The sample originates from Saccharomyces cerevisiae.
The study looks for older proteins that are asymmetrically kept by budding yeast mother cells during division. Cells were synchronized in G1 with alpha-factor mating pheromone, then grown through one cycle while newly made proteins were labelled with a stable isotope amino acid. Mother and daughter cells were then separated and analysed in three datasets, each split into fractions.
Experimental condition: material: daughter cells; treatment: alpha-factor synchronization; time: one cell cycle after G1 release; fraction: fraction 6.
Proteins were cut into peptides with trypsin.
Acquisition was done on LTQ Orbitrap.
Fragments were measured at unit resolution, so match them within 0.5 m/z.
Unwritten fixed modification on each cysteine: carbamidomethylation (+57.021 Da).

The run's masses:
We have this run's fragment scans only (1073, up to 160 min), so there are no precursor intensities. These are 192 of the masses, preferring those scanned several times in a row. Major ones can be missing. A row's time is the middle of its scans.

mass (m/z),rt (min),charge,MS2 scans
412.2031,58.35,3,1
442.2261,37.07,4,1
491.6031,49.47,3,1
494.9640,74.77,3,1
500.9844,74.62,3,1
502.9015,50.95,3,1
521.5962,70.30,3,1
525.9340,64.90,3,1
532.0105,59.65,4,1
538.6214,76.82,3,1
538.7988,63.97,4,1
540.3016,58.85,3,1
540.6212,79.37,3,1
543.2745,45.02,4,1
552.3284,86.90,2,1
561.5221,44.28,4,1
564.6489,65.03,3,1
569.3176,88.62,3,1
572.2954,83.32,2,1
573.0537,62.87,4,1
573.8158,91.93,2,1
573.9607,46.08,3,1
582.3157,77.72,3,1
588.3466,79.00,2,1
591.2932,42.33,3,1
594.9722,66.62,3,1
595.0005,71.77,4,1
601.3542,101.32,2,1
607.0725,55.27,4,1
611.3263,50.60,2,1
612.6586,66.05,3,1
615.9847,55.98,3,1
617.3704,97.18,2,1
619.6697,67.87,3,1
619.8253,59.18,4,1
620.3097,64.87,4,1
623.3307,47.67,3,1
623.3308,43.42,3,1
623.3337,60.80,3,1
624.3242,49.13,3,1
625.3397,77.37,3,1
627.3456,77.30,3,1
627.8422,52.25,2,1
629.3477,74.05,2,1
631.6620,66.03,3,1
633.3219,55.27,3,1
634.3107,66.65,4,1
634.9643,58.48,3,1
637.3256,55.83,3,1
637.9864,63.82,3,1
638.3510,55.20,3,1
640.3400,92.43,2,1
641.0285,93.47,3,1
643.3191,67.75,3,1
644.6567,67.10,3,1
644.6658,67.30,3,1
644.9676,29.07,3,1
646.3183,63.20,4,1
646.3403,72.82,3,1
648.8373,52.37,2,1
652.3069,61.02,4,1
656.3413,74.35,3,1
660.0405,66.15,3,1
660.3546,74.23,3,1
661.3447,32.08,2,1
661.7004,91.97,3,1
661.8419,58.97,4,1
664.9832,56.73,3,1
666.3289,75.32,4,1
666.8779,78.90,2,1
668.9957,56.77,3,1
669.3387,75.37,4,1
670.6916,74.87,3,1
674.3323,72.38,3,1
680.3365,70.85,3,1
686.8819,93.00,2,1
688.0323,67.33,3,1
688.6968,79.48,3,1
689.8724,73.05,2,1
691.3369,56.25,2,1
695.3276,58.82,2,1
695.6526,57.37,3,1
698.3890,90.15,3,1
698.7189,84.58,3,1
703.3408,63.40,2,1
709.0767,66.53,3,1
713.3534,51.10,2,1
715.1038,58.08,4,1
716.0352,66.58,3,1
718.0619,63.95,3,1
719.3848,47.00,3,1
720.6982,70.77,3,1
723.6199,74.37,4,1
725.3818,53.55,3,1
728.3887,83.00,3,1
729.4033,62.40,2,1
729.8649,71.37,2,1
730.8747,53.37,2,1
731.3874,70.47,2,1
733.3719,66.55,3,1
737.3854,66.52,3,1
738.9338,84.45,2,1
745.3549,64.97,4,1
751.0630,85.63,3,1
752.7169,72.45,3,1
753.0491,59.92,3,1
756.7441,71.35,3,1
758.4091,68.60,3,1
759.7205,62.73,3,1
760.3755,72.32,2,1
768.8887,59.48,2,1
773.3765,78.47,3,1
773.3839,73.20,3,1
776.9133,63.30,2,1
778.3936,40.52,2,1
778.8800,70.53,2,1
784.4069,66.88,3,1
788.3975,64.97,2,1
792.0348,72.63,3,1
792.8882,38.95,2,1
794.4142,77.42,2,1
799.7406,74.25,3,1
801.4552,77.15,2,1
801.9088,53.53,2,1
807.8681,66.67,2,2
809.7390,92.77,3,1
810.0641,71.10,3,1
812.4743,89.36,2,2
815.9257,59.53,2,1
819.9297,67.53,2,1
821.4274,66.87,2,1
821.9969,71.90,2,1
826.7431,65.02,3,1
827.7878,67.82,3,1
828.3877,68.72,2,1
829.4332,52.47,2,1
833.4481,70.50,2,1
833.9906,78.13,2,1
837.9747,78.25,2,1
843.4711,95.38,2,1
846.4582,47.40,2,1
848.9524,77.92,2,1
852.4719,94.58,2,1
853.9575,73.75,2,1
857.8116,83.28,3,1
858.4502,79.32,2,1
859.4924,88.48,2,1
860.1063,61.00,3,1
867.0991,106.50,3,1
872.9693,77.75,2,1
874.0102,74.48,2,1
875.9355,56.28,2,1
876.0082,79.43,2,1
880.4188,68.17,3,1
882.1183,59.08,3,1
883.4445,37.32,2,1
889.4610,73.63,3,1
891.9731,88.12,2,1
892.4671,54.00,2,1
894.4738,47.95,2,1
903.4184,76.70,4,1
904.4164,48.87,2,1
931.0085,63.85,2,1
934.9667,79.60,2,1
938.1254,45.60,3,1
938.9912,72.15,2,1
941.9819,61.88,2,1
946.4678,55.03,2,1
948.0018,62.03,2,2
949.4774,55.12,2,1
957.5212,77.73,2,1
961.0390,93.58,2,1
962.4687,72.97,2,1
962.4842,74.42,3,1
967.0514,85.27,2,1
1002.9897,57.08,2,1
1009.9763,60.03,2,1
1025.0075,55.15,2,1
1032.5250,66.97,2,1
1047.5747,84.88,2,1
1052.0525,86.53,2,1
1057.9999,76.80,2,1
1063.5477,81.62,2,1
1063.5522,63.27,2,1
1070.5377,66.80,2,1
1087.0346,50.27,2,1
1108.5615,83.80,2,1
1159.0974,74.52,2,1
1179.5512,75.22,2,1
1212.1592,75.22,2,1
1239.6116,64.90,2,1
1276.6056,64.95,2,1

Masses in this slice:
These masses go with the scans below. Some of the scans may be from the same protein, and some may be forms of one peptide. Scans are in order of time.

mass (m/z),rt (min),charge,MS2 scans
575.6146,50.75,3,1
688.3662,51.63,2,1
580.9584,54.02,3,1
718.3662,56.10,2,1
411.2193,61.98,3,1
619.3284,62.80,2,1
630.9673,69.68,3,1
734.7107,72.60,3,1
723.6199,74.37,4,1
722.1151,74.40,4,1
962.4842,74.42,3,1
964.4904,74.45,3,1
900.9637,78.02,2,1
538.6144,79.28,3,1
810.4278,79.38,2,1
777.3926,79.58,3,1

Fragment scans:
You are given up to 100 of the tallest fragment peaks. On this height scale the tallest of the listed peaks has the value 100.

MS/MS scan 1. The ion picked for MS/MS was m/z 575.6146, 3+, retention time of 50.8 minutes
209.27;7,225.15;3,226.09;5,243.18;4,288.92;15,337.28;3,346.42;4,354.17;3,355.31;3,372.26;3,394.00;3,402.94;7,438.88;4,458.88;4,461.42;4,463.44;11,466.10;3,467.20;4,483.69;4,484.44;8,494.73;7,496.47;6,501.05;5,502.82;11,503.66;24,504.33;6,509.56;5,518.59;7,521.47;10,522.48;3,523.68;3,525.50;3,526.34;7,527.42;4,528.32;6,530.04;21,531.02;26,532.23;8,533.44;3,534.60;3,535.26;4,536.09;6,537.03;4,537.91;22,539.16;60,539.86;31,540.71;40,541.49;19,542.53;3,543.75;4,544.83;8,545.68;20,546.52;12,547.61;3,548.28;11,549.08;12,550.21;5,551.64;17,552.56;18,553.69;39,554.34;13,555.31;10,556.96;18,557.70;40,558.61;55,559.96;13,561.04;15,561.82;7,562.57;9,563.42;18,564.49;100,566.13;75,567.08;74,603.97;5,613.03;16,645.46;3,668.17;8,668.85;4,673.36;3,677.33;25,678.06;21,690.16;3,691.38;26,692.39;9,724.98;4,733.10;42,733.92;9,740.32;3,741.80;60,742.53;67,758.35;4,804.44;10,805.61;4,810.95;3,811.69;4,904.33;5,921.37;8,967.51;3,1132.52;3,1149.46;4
Peaks accounted for: 741.80 y11++, 691.38 y5, 677.33 y10++, 537.91 y12+++, 613.03 y9++, 288.92 y4++, 463.44 y3, 548.28 y8++, 804.44 y6, 692.39 y5 isotope, 484.44 y7++, 921.37 b7, 805.61 y6 isotope, 1149.46 b9, 758.35 b6, 243.18 b2, 354.17 b3-H2O, 225.15 b2-H2O, 673.36 y5-H2O, 967.51 y7, 372.26 b3
Leading candidate: NKEEEQYLDLCKR
Est. probability: 99%
Protein: Thymidylate synthase (CDC21, P06785)

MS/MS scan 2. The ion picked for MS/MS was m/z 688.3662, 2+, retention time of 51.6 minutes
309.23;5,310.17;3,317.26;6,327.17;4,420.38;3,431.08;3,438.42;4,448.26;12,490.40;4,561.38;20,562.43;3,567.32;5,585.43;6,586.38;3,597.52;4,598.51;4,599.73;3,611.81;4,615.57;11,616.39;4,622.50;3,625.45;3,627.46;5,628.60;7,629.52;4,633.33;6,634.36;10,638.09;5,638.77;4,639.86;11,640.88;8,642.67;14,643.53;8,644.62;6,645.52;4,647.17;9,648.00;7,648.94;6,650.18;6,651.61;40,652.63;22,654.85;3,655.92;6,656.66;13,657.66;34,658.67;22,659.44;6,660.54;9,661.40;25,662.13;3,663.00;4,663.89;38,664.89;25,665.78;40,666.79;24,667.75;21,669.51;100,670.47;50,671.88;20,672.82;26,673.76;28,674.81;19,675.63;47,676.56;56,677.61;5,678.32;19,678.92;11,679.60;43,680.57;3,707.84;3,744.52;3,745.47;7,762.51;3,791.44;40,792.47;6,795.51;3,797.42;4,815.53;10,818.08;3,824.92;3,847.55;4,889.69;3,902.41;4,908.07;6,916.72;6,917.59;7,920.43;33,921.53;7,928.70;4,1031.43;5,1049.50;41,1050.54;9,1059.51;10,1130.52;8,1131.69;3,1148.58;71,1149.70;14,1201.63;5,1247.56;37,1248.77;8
Peaks accounted for: 1148.58 y10, 679.60 precursor-H2O++, 1049.50 y9, 791.44 y7, 1247.56 y11, 920.43 y8, 561.38 y5, 1149.70 y10 isotope, 448.26 y4, 815.53 b7, 1059.51 b9, 1050.54 y9 isotope, 921.53 y8 isotope, 585.43 b5, 317.26 y3, 792.47 y7 isotope, 1201.63 b11, 567.32 b5-H2O, 309.23 b3-H2O, 902.41 y8-H2O, 327.17 b3, 797.42 b7-H2O, 562.43 y5 isotope, 586.38 b5 isotope
Leading candidate: KVVEETELMAAR
Est. probability: 99%
Protein: Small ribosomal subunit protein mS23 (RSM25, P40496)

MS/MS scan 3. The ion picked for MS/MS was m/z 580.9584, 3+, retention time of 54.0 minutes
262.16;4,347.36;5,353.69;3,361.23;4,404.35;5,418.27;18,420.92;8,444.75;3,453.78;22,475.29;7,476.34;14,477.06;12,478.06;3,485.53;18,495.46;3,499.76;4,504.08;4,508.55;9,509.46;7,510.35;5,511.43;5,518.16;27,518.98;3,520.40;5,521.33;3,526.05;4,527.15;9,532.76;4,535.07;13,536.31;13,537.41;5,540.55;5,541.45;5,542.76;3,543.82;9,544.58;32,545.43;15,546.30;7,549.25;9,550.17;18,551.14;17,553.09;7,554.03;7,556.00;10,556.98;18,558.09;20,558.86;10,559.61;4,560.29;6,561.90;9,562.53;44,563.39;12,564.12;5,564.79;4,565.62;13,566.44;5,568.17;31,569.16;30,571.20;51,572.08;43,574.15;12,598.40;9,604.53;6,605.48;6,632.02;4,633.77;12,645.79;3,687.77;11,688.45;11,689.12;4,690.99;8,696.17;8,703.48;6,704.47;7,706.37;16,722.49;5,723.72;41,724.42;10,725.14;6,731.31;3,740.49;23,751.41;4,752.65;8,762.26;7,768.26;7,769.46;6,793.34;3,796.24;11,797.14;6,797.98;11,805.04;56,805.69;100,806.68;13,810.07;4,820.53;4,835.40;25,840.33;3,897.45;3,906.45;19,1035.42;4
Peaks accounted for: 518.16 b9++, 835.40 y7 or b7, 740.49 b13++, 453.78 y8++ or b8++, 906.45 y8 or b8, 418.27 y7++ or b7++, 706.37 y6, 633.77 b11++, 797.98 b14++ or y14-H2O++, 598.40 b10++, 690.99 b12++, 475.29 y4, 722.49 b6, 361.23 y3, 262.16 y2
Leading candidate: KHVDELLAECANVDK
Est. probability: 99%
Protein: Flavohemoprotein (YHB1, P39676)

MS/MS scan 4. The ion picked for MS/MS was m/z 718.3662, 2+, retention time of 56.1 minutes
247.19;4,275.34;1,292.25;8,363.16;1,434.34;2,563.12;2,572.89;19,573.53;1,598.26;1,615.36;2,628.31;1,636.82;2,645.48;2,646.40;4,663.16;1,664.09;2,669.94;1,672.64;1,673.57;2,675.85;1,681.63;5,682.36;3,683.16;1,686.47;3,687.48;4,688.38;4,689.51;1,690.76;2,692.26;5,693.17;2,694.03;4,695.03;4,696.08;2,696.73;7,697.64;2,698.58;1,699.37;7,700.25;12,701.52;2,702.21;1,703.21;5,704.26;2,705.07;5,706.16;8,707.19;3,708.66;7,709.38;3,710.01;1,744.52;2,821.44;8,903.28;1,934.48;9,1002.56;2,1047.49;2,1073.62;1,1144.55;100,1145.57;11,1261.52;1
Peaks accounted for: 1144.55 y10, 572.89 y10++, 1145.57 y10 isotope, 934.48 y8, 821.44 y7, 292.25 b2, 692.26 y6, 709.38 precursor-H2O++, 1047.49 y9, 434.34 y4, 1002.56 b8, 693.17 y6 isotope
Leading candidate: YKPIIEEEAGMR
Est. probability: 99%
Protein: COPII coat assembly protein SEC16 (SEC16, P48415)

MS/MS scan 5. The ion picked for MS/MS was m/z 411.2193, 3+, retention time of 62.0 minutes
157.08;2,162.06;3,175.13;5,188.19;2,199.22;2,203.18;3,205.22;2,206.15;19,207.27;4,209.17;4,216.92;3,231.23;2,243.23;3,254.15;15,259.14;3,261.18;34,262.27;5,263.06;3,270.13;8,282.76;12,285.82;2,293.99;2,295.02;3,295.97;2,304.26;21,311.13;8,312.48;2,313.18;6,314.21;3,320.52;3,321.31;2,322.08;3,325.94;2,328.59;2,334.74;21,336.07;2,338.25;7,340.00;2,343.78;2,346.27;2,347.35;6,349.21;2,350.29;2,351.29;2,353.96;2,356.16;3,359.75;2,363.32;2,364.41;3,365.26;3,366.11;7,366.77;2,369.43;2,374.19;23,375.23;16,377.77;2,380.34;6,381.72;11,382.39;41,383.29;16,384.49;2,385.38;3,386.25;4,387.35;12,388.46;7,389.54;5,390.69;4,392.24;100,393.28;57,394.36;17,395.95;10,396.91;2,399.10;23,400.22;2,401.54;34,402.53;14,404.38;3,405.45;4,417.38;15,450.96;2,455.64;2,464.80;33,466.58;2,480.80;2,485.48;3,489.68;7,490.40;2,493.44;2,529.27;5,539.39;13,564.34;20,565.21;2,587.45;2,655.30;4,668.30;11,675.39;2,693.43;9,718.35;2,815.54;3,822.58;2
Peaks accounted for: 392.24 b4-H2O, 261.18 b5-H2O++, 464.80 b8++, 304.26 y2, 334.74 b6++, 564.34 y4, 254.15 b2, 417.38 y3, 539.39 b5, 282.76 y4++, 668.30 b6, 693.43 y5, 270.13 b5++, 175.13 y1, 815.54 b7, 565.21 y4 isotope
Leading candidate: RPGVEEFLER
Est. probability: 99%
Protein: Phosphatase PSR1 (PSR1, Q07800)

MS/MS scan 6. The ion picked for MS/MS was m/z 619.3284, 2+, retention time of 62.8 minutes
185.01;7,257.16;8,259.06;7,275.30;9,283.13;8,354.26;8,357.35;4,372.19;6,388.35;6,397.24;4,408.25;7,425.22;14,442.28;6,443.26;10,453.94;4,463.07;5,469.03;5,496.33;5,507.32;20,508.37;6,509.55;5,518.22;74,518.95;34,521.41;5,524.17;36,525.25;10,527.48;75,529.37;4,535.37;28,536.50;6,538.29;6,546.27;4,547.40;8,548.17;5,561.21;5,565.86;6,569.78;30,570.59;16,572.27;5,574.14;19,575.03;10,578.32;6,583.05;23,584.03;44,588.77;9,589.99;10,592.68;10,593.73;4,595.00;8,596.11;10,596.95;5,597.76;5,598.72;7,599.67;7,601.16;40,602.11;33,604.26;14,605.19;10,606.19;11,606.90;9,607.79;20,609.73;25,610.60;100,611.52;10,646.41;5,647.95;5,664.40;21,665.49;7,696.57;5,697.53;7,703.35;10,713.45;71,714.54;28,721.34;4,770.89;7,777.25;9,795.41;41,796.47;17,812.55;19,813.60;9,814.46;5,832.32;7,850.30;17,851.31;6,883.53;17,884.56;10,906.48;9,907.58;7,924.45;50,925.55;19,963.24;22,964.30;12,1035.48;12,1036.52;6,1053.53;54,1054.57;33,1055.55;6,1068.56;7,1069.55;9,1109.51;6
Peaks accounted for: 610.60 precursor-H2O++, 527.48 y8++, 1053.53 y8, 924.45 y7, 584.03 y9++, 795.41 y6, 1054.57 y8 isotope, 535.37 y4, 664.40 y5, 925.55 y7 isotope, 574.14 b5, 796.47 y6 isotope, 850.30 b7, 425.22 b4-H2O, 1035.48 y8-H2O, 703.35 b6, 443.26 b4, 906.48 y7-H2O, 275.30 y2, 257.16 y2-H2O, 665.49 y5 isotope, 185.01 b2, 832.32 b7-H2O, 907.58 y7-H2O isotope, 536.50 y4 isotope, 388.35 y3, 851.31 b7 isotope, 646.41 y5-H2O
Leading candidate: ALEEMEFIKK
Est. probability: 99%
Protein: RNA polymerase-associated protein CTR9 (CTR9, P89105)

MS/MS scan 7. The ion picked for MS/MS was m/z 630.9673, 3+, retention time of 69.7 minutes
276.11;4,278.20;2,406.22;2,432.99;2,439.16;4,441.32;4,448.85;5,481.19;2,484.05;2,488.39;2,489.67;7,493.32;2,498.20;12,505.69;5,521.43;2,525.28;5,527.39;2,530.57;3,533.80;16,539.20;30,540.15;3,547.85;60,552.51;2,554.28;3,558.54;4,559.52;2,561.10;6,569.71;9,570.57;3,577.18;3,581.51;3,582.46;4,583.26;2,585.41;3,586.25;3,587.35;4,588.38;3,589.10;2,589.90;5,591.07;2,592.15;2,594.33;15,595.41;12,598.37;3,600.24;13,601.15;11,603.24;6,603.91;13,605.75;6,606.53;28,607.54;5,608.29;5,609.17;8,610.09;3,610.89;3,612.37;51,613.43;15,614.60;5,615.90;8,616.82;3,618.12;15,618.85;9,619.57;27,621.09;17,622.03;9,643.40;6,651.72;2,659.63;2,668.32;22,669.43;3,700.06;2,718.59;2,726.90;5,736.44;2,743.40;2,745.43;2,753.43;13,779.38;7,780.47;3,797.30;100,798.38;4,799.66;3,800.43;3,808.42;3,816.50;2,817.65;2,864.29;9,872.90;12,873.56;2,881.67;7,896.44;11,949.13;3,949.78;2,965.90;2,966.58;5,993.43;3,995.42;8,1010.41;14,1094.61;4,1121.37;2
Peaks accounted for: 797.30 y6, 547.85 b9++, 612.37 b10++, 668.32 y5, 1010.41 y8, 753.43 b6, 498.20 b8++, 872.90 b14++ or y14-H2O++, 896.44 y7, 569.71 y9++, 779.38 y6-H2O, 643.40 y10++, 448.85 y7++, 726.90 b12++, 276.11 y2, 798.38 y6 isotope, 1094.61 b9, 441.32 b7++, 439.16 y3, 554.28 y4, 780.47 y6-H2O isotope, 808.42 b13++, 743.40 y12++, 406.22 b3, 493.32 b4
Leading candidate: KYNSLFQNVENDYEK
Est. probability: 99%
Protein: Protein transport protein TIP20 (TIP20, P33891)

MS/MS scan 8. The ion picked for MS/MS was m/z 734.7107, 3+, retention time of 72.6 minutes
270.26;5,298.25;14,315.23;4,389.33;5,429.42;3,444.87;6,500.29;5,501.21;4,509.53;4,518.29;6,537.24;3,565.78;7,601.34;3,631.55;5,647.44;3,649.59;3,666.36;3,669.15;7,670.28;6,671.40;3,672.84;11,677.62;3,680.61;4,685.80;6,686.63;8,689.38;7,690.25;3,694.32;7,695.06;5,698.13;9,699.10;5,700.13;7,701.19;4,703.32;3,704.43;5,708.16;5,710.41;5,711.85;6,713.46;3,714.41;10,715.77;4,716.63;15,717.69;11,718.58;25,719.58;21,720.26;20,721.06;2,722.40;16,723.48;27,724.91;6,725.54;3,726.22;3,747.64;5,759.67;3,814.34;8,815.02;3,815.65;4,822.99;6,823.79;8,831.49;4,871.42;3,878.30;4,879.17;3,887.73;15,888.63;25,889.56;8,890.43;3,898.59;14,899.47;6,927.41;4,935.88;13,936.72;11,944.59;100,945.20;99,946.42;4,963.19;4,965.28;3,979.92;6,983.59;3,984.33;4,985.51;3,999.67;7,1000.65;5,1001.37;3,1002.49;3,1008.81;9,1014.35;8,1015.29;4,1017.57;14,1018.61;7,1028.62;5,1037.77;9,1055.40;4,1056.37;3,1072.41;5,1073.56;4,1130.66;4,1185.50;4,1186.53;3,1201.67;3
Peaks accounted for: 944.59 y16++, 718.58 y6, 888.63 y8, 887.73 y15++, 1017.57 y9, 898.59 b15-H2O++, 298.25 b2-NH3, 935.88 y16-H2O++, 672.84 y17+++, 1008.81 y17++, 686.63 b11++ or b5, 889.56 y8 isotope, 1018.61 y9 isotope, 631.55 y5, 389.33 y3, 1130.66 y10, 315.23 b2, 429.42 b3
Leading candidate: WKNEQEWAIEGISIENKK
Est. probability: 99%
Protein: Probable alpha-1,6-mannosyltransferase MNN10 (MNN10, P50108)

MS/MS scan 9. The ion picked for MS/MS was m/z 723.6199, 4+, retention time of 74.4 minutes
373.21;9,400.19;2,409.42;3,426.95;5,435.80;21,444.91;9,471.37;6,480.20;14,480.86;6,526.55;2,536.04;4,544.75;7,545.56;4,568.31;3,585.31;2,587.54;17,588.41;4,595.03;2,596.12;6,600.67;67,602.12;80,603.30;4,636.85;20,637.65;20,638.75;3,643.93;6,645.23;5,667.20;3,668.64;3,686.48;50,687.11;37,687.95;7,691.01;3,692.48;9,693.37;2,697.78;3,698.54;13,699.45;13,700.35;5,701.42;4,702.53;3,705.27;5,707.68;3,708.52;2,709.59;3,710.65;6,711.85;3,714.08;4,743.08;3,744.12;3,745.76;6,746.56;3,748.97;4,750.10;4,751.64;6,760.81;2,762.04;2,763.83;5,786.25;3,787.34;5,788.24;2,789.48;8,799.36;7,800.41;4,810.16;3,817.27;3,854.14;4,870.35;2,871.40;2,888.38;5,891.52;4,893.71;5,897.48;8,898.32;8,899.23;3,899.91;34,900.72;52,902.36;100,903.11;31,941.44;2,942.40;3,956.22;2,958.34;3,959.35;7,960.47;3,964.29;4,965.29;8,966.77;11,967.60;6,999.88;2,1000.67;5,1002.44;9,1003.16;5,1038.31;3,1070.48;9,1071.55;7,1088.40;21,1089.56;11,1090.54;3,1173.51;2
Peaks accounted for: 902.36 y16++, 602.12 y16+++, 1088.40 b11 or y20++, 480.20 b10++, 966.77 y17++, 692.48 b14-H2O++ or y19+++, 1002.44 y18++, 444.91 b9++ or b4, 1070.48 b11-H2O, 1071.55 b11-H2O isotope, 888.38 b9
Leading candidate: QNTTSAITAAEPESLVVPIHVQGDHDR[+6.0201]
Est. probability: 90%
Protein: Uncharacterized protein YER034W (YER034W, P40022)

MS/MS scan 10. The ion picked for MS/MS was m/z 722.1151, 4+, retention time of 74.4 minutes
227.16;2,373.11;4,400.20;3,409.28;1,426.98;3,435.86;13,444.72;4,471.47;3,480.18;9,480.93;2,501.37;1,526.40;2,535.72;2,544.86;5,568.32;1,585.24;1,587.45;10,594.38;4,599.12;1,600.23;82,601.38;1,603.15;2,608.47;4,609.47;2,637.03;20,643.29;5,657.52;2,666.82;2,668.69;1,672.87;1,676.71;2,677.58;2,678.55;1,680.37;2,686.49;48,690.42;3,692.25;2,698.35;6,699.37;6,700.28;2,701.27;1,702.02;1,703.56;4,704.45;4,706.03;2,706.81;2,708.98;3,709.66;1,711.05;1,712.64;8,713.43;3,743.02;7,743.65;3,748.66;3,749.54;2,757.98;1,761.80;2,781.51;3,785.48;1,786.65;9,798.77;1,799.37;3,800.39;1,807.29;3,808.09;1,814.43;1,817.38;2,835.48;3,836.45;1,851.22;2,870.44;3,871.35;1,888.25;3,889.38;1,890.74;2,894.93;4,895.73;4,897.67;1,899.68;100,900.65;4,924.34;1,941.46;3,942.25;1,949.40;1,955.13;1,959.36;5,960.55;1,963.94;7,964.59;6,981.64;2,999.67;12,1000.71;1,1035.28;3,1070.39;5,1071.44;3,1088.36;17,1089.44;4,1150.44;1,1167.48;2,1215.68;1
Compared with scan 9, this peptide measures about 6.02 Da lighter. The peaks in common include that scan's b10++. Moved by the same mass, divided by the ion's charge: that scan's y16++ to 899.68, y16+++ to 600.23, y17++ to 963.94, y18++ to 999.67.
Peaks accounted for: 899.68 y16++, 600.23 y16+++, 686.49 y12++, 637.03 y11++, 1088.36 b11, 999.67 y18++, 587.45 y10++, 480.18 b10++, 786.65 y14++, 963.94 y17++, 743.02 y13++, 699.37 b7-NH3, 698.35 b7-H2O, 959.36 b10, 1089.44 b11 isotope, 1035.28 y19++, 799.37 b8-H2O, 870.44 b9-H2O, 941.46 b10-H2O, 817.38 b8, 1167.48 b12-H2O, 700.28 b7-NH3 isotope, 960.55 b10 isotope, 871.35 b9-H2O isotope, 800.39 b8-H2O isotope
Leading candidate: QNTTSAITAAEPESLVVPIHVQGDHDR
Est. probability: 99%
Protein: Uncharacterized protein YER034W (YER034W, P40022)

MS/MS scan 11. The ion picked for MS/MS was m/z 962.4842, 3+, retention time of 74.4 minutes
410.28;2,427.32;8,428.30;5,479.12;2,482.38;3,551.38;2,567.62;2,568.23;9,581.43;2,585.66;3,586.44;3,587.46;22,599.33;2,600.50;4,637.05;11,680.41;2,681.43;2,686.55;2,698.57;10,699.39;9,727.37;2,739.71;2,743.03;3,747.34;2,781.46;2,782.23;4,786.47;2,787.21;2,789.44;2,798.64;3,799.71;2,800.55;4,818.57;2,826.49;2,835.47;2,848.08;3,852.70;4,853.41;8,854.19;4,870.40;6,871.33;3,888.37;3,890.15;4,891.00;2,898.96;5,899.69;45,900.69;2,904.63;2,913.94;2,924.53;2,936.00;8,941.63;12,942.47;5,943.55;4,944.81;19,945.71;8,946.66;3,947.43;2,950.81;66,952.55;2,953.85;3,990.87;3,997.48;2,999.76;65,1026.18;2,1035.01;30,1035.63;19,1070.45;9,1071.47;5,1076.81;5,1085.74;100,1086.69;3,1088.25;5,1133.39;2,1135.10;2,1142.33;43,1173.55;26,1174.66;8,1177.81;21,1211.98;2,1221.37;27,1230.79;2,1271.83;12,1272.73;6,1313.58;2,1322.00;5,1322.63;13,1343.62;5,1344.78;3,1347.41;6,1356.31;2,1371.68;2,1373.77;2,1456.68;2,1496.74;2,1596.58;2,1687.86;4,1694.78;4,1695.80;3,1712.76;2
The same neutral mass as scan 10, at another charge and at about the same time. Shared peaks include scan 10's y10++, y13++, y14++, y16++, y18++ and y19++.
Peaks accounted for: 1085.74 y20++, 999.76 y18++, 899.69 y16++, 1142.33 y21++, 1035.01 y19++, 1221.37 y23++ or b24-H2O++, 1173.55 y10, 587.46 y10++, 1177.81 y22++, 1322.63 y25++, 941.63 b10-H2O, 1271.83 y24++, 637.05 y11++ or y17-H2O+++, 1070.45 b11-H2O, 1174.66 y10 isotope, 870.40 b9-H2O, 888.37 b9, 743.03 y13++, 599.33 y5, 826.49 y7, 727.37 y6, 1356.31 b26++, 1712.76 b17, 786.47 y14++
Leading candidate: QNTTSAITAAEPESLVVPIHVQGDHDR
Est. probability: 99%
Protein: Uncharacterized protein YER034W (YER034W, P40022)

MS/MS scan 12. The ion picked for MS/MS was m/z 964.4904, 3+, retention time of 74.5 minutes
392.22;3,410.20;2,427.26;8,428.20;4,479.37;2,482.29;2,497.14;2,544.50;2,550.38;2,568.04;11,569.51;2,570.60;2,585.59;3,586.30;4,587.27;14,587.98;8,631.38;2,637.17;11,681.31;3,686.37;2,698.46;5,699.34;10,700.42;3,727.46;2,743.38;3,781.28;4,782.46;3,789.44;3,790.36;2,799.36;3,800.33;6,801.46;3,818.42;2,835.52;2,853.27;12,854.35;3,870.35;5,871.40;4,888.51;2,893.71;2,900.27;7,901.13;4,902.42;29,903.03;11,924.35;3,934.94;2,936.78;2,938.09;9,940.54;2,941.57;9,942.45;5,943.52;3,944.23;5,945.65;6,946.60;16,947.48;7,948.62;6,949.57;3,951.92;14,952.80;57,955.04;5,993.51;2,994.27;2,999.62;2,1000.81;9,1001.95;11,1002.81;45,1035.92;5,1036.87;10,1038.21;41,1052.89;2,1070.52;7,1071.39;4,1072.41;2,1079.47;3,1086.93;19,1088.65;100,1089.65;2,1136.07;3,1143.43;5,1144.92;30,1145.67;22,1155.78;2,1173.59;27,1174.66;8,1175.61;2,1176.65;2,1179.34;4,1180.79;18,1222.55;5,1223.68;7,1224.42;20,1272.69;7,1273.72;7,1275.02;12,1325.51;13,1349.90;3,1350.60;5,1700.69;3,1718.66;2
The same neutral mass as scan 9, in a different charge state and at about the same time. The peaks in common include that scan's b9, y16++ and y18++.
Peaks accounted for: 1088.65 y20++ or b11, 952.80 b19-H2O++, 1002.81 y18++, 1038.21 y19++, 1144.92 y21++, 902.42 y16++, 1224.42 y23++, 1180.79 y22++, 587.27 y5-H2O, 1325.51 y25++, 1275.02 y24++, 699.34 b7-NH3, 941.57 b10-H2O, 427.26 b4-H2O, 1070.52 b11-H2O, 800.33 b8-NH3, 870.35 b9-H2O, 1071.39 b11-H2O isotope, 586.30 b6-NH3, 799.36 b8-H2O, 801.46 b8-NH3 isotope, 700.42 b7-NH3 isotope, 888.51 b9
Leading candidate: QNTTSAITAAEPESLVVPIHVQGDHDR[+6.0201]
Est. probability: 90%
Protein: Uncharacterized protein YER034W (YER034W, P40022)

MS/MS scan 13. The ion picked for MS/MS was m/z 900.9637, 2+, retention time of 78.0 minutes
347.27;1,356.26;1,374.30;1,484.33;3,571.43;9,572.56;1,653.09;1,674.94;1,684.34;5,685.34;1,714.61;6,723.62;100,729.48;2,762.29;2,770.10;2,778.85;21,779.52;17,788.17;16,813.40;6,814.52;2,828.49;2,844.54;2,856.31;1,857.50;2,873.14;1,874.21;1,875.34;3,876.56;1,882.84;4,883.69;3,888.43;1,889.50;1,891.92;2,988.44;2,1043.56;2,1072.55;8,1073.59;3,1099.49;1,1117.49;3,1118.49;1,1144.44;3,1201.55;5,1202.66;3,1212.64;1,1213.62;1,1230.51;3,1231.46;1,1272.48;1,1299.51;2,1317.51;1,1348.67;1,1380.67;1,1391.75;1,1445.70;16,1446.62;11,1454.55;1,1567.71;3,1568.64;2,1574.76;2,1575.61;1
Peaks accounted for: 723.62 y12++, 778.85 y13-H2O++, 788.17 y13++, 1445.70 y12, 1446.62 y12 isotope, 571.43 y5, 1072.55 y9, 813.40 y7, 1201.55 y10, 684.34 y6, 1567.71 b13, 484.33 y4, 1073.59 y9 isotope, 1230.51 b10, 1117.49 b9, 1568.64 b13 isotope, 844.54 y14++, 1574.76 y13, 814.52 y7 isotope, 729.48 b6, 891.92 precursor-H2O++, 988.44 b8, 685.34 y6 isotope, 1118.49 b9 isotope, 572.56 y5 isotope, 1575.61 y13 isotope, 1231.46 b10 isotope
Leading candidate: IIEPFECVEISHISK
Est. probability: 99%
Protein: 26S proteasome regulatory subunit RPN6 (RPN6, Q12377)

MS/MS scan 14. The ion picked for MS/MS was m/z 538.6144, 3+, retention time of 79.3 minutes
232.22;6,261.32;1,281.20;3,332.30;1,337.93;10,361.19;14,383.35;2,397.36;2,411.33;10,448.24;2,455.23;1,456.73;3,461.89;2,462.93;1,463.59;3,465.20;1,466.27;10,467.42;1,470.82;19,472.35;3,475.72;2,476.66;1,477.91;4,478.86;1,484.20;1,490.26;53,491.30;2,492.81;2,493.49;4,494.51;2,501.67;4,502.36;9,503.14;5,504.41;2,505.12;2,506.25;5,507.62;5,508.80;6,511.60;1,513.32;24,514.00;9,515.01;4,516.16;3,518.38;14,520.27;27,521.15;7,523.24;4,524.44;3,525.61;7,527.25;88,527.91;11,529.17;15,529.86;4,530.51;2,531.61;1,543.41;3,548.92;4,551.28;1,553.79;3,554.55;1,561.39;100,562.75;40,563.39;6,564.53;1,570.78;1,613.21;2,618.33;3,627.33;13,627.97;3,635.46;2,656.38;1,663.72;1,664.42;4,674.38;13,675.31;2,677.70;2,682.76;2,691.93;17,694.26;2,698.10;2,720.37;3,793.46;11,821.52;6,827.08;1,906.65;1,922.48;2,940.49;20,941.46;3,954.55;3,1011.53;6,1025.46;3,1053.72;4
Peaks accounted for: 561.39 y5, 527.25 b10++, 490.26 y4, 562.75 b11++, 940.49 b9, 470.82 b9++, 691.93 b13++, 361.19 y3, 518.38 b10-H2O++, 674.38 y6, 627.33 b12++, 793.46 b8, 411.33 y7++, 337.93 y6++, 821.52 y7, 232.22 y2, 664.42 b7, 1053.72 b10, 281.20 y5++, 941.46 b9 isotope, 720.37 b14++, 491.30 y4 isotope, 397.36 b8++, 475.72 y8++, 675.31 y6 isotope
Leading candidate: VTHGGVLEFIAEEGR
Est. probability: 99%
Protein: Ubiquitin fusion degradation protein 1 (UFD1, P53044)

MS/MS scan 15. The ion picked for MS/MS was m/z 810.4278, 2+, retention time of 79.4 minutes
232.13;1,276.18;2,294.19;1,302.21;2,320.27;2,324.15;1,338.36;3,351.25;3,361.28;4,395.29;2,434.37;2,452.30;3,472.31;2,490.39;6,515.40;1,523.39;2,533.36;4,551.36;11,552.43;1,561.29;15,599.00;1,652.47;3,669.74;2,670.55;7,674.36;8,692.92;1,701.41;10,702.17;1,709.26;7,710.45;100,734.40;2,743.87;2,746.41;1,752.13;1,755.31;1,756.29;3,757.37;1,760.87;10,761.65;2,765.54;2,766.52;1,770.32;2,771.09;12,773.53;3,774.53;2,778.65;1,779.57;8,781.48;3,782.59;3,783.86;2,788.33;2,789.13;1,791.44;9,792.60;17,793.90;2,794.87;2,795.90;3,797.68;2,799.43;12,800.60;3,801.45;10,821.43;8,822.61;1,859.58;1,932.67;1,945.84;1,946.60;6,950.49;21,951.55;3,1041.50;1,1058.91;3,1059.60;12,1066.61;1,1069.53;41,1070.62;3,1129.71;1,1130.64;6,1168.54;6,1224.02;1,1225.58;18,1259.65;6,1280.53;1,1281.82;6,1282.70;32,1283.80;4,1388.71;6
Peaks accounted for: 710.45 y13++, 1069.53 y9, 1282.70 y12, 1225.58 y11, 551.36 b6, 801.45 precursor-H2O++, 760.87 y14++, 701.41 y13-H2O++, 1168.54 y10, 533.36 b6-H2O, 1283.80 y12 isotope, 338.36 b3, 452.30 b5, 1070.62 y9 isotope, 523.39 a6, 552.43 b6 isotope
Leading candidate: VTHGGVLEFIAEEGR[+6.0201]
Est. probability: 99%
Protein: Ubiquitin fusion degradation protein 1 (UFD1, P53044)

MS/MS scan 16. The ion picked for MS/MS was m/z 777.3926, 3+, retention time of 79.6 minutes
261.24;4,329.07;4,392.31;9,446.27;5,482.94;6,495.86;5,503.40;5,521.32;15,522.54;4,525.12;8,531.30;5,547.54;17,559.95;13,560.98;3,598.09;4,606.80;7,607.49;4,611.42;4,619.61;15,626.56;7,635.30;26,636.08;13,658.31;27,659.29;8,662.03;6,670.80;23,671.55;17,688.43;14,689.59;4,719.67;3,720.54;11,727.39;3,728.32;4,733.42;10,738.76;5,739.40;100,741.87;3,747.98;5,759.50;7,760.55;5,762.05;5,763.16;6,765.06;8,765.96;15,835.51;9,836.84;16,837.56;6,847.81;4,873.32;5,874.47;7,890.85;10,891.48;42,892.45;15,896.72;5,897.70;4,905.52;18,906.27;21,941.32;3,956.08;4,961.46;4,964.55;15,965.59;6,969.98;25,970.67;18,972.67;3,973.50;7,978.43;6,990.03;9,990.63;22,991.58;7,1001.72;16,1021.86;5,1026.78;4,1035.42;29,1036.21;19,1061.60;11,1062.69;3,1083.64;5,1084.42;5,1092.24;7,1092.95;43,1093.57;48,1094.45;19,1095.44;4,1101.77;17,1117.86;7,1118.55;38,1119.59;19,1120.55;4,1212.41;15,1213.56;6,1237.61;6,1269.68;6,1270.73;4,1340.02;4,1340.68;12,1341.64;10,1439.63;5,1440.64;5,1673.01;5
Peaks accounted for: 739.40 y19+++, 891.48 y7, 1118.55 y10, 635.30 b11++, 670.80 b12++, 990.63 y8, 1119.59 y10 isotope, 970.67 b8, 892.45 y7 isotope, 1212.41 b10, 559.95 y10++, 1340.68 b12, 1061.60 y9, 720.54 b13++, 1341.64 b12 isotope, 991.58 y8 isotope, 759.50 y6-H2O, 874.47 y7-NH3, 973.50 y8-NH3, 606.80 b10++, 1213.56 b10 isotope, 1269.68 b11, 531.30 b5, 1439.63 b13, 495.86 y8++, 1440.64 b13 isotope, 446.27 y7++, 1270.73 b11 isotope, 1062.69 y9 isotope
Leading candidate: DGR[+6.0201]PVYFEELGAVNLHEMNK[+6.0201]
Est. probability: 85%
Protein: SEC14 cytosolic factor (SEC14, P24280)

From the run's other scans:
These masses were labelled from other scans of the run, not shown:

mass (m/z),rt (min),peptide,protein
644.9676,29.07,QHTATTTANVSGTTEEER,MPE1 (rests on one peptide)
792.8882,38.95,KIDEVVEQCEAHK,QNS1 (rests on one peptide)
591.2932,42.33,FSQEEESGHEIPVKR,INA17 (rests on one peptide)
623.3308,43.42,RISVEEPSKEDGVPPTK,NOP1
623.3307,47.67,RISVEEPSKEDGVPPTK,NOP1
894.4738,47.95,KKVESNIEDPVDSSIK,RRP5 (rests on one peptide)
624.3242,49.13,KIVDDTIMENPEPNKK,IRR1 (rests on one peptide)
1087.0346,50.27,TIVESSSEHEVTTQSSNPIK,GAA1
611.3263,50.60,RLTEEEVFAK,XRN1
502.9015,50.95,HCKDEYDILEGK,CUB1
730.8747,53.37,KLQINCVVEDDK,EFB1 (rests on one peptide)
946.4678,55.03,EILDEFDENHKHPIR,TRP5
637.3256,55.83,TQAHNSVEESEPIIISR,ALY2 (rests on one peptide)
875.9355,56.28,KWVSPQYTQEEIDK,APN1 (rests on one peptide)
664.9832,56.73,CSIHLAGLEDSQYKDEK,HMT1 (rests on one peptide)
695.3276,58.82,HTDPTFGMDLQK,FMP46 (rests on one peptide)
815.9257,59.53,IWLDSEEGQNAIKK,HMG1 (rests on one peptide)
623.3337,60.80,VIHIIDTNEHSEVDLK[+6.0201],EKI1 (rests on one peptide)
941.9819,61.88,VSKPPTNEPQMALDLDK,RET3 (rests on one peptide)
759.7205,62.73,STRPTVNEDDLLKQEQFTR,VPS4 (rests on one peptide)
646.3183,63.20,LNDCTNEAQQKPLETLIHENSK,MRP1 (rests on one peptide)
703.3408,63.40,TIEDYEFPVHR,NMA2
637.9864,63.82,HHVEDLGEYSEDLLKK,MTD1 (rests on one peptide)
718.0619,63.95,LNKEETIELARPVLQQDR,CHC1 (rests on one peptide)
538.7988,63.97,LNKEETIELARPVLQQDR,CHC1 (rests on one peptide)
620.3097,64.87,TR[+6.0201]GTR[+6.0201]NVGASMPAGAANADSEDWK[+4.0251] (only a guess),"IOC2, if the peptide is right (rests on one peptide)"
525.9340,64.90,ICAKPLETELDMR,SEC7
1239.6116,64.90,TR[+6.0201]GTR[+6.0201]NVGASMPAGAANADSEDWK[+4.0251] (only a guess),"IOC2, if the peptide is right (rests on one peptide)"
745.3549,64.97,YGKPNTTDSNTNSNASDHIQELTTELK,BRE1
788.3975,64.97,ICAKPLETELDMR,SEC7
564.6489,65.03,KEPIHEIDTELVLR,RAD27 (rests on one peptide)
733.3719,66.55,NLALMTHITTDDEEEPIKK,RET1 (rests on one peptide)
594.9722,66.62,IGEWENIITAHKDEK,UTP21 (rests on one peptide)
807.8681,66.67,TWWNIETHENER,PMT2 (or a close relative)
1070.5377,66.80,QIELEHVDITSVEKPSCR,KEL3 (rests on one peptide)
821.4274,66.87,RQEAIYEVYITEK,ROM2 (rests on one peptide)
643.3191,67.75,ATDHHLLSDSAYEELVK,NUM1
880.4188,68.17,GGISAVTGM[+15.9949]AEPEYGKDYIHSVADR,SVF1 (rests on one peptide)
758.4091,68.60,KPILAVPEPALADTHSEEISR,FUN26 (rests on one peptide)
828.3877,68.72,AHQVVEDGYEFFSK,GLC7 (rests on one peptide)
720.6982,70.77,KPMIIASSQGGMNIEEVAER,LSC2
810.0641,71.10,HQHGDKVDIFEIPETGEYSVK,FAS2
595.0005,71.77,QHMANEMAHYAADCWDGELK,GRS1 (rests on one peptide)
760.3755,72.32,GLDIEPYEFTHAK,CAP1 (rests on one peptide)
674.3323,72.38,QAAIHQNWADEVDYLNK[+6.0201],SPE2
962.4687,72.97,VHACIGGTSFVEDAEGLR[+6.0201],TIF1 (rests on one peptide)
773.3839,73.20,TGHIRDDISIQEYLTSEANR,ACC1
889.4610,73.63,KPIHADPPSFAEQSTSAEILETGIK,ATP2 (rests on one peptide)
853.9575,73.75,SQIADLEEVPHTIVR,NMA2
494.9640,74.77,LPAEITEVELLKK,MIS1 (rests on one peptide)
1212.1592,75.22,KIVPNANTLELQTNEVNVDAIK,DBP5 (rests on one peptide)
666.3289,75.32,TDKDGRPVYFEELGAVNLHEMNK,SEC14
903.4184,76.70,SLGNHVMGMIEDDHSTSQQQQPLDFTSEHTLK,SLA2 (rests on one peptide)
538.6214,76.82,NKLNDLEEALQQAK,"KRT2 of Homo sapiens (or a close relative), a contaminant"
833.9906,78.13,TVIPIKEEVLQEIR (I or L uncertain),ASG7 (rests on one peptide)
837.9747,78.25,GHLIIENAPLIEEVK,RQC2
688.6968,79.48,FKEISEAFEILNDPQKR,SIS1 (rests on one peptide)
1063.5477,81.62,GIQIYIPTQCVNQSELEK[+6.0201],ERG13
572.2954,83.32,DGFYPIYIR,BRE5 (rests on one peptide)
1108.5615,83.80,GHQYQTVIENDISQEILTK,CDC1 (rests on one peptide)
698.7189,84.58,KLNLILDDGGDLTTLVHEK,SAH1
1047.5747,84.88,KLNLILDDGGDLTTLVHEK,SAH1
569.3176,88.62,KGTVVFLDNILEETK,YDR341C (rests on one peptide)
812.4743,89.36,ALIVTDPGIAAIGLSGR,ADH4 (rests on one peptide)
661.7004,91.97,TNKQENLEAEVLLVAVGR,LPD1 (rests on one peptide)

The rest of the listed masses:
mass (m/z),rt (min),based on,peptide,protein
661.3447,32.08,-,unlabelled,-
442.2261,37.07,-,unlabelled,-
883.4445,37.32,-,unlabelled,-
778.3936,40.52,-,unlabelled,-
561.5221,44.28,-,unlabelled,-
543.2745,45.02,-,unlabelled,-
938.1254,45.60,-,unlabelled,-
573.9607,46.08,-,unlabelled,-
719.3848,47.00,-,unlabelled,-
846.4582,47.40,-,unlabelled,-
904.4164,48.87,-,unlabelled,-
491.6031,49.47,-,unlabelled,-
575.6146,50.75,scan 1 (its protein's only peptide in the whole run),NKEEEQYLDLCKR,CDC21 (rests on one peptide)
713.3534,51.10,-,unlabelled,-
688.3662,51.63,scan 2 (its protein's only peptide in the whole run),KVVEETELMAAR,RSM25 (rests on one peptide)
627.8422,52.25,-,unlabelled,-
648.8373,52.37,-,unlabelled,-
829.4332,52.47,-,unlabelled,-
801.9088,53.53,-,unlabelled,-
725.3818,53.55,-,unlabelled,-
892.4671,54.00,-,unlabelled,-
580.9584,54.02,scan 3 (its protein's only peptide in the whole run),KHVDELLAECANVDK,YHB1 (rests on one peptide)
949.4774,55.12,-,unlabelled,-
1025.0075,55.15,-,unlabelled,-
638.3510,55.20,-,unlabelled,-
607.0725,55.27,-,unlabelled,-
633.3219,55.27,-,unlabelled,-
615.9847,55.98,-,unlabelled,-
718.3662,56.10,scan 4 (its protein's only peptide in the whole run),YKPIIEEEAGMR,SEC16 (rests on one peptide)
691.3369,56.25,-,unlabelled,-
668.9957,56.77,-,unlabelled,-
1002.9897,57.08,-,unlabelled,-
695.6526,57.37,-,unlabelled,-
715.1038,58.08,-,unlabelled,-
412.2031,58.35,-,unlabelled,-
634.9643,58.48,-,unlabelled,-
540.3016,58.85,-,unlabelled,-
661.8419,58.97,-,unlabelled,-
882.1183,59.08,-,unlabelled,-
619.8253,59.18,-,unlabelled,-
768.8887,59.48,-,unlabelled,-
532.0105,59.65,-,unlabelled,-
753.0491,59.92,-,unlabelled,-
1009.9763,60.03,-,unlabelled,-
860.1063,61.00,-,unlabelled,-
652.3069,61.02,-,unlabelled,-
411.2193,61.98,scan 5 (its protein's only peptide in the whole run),RPGVEEFLER,PSR1 (rests on one peptide)
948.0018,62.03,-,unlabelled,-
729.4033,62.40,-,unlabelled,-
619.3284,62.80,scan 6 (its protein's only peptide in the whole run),ALEEMEFIKK,CTR9 (rests on one peptide)
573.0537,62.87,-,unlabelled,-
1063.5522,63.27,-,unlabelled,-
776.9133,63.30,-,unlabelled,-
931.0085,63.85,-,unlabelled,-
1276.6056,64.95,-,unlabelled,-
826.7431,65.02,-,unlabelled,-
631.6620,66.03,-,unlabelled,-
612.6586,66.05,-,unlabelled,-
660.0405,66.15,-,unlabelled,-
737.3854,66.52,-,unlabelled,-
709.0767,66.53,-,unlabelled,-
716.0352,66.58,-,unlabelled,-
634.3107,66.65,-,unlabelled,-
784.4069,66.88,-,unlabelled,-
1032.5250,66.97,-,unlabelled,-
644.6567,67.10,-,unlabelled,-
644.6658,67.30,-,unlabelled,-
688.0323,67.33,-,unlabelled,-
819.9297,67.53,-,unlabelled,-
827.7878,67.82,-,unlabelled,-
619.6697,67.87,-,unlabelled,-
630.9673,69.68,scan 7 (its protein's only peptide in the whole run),KYNSLFQNVENDYEK,TIP20 (rests on one peptide)
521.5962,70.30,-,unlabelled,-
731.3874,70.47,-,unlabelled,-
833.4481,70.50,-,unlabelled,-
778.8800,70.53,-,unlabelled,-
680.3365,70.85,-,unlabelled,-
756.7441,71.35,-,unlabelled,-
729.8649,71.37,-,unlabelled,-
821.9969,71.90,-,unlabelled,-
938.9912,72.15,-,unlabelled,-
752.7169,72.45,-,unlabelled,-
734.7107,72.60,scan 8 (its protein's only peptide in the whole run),WKNEQEWAIEGISIENKK,MNN10 (rests on one peptide)
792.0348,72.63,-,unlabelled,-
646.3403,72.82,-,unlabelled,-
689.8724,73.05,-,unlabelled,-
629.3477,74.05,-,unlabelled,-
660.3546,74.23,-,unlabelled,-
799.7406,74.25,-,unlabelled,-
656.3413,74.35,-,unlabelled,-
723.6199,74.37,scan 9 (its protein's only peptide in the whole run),QNTTSAITAAEPESLVVPIHVQGDHDR[+6.0201],YER034W (rests on one peptide)
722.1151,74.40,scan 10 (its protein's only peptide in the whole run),QNTTSAITAAEPESLVVPIHVQGDHDR,YER034W (rests on one peptide)
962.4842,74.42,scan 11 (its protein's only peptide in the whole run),QNTTSAITAAEPESLVVPIHVQGDHDR,YER034W (rests on one peptide)
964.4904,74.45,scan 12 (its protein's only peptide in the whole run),QNTTSAITAAEPESLVVPIHVQGDHDR[+6.0201],YER034W (rests on one peptide)
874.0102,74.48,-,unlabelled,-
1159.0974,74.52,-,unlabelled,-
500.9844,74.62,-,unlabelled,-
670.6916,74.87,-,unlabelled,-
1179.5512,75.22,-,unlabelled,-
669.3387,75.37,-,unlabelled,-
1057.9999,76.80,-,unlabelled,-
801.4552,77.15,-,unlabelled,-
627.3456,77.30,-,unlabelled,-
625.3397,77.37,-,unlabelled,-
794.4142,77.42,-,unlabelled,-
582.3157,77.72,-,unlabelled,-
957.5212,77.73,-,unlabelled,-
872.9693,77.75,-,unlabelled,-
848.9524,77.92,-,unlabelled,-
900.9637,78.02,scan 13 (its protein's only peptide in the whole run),IIEPFECVEISHISK,RPN6 (rests on one peptide)
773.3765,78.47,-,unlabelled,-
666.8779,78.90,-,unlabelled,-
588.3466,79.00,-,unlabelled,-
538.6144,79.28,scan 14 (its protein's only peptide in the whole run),VTHGGVLEFIAEEGR,UFD1 (rests on one peptide)
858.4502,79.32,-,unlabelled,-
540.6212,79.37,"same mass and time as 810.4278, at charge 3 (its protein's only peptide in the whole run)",VTHGGVLEFIAEEGR[+6.0201],UFD1 (rests on one peptide)
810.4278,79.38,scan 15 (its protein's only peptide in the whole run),VTHGGVLEFIAEEGR[+6.0201],UFD1 (rests on one peptide)
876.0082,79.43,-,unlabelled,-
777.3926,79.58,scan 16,DGR[+6.0201]PVYFEELGAVNLHEMNK[+6.0201],SEC14
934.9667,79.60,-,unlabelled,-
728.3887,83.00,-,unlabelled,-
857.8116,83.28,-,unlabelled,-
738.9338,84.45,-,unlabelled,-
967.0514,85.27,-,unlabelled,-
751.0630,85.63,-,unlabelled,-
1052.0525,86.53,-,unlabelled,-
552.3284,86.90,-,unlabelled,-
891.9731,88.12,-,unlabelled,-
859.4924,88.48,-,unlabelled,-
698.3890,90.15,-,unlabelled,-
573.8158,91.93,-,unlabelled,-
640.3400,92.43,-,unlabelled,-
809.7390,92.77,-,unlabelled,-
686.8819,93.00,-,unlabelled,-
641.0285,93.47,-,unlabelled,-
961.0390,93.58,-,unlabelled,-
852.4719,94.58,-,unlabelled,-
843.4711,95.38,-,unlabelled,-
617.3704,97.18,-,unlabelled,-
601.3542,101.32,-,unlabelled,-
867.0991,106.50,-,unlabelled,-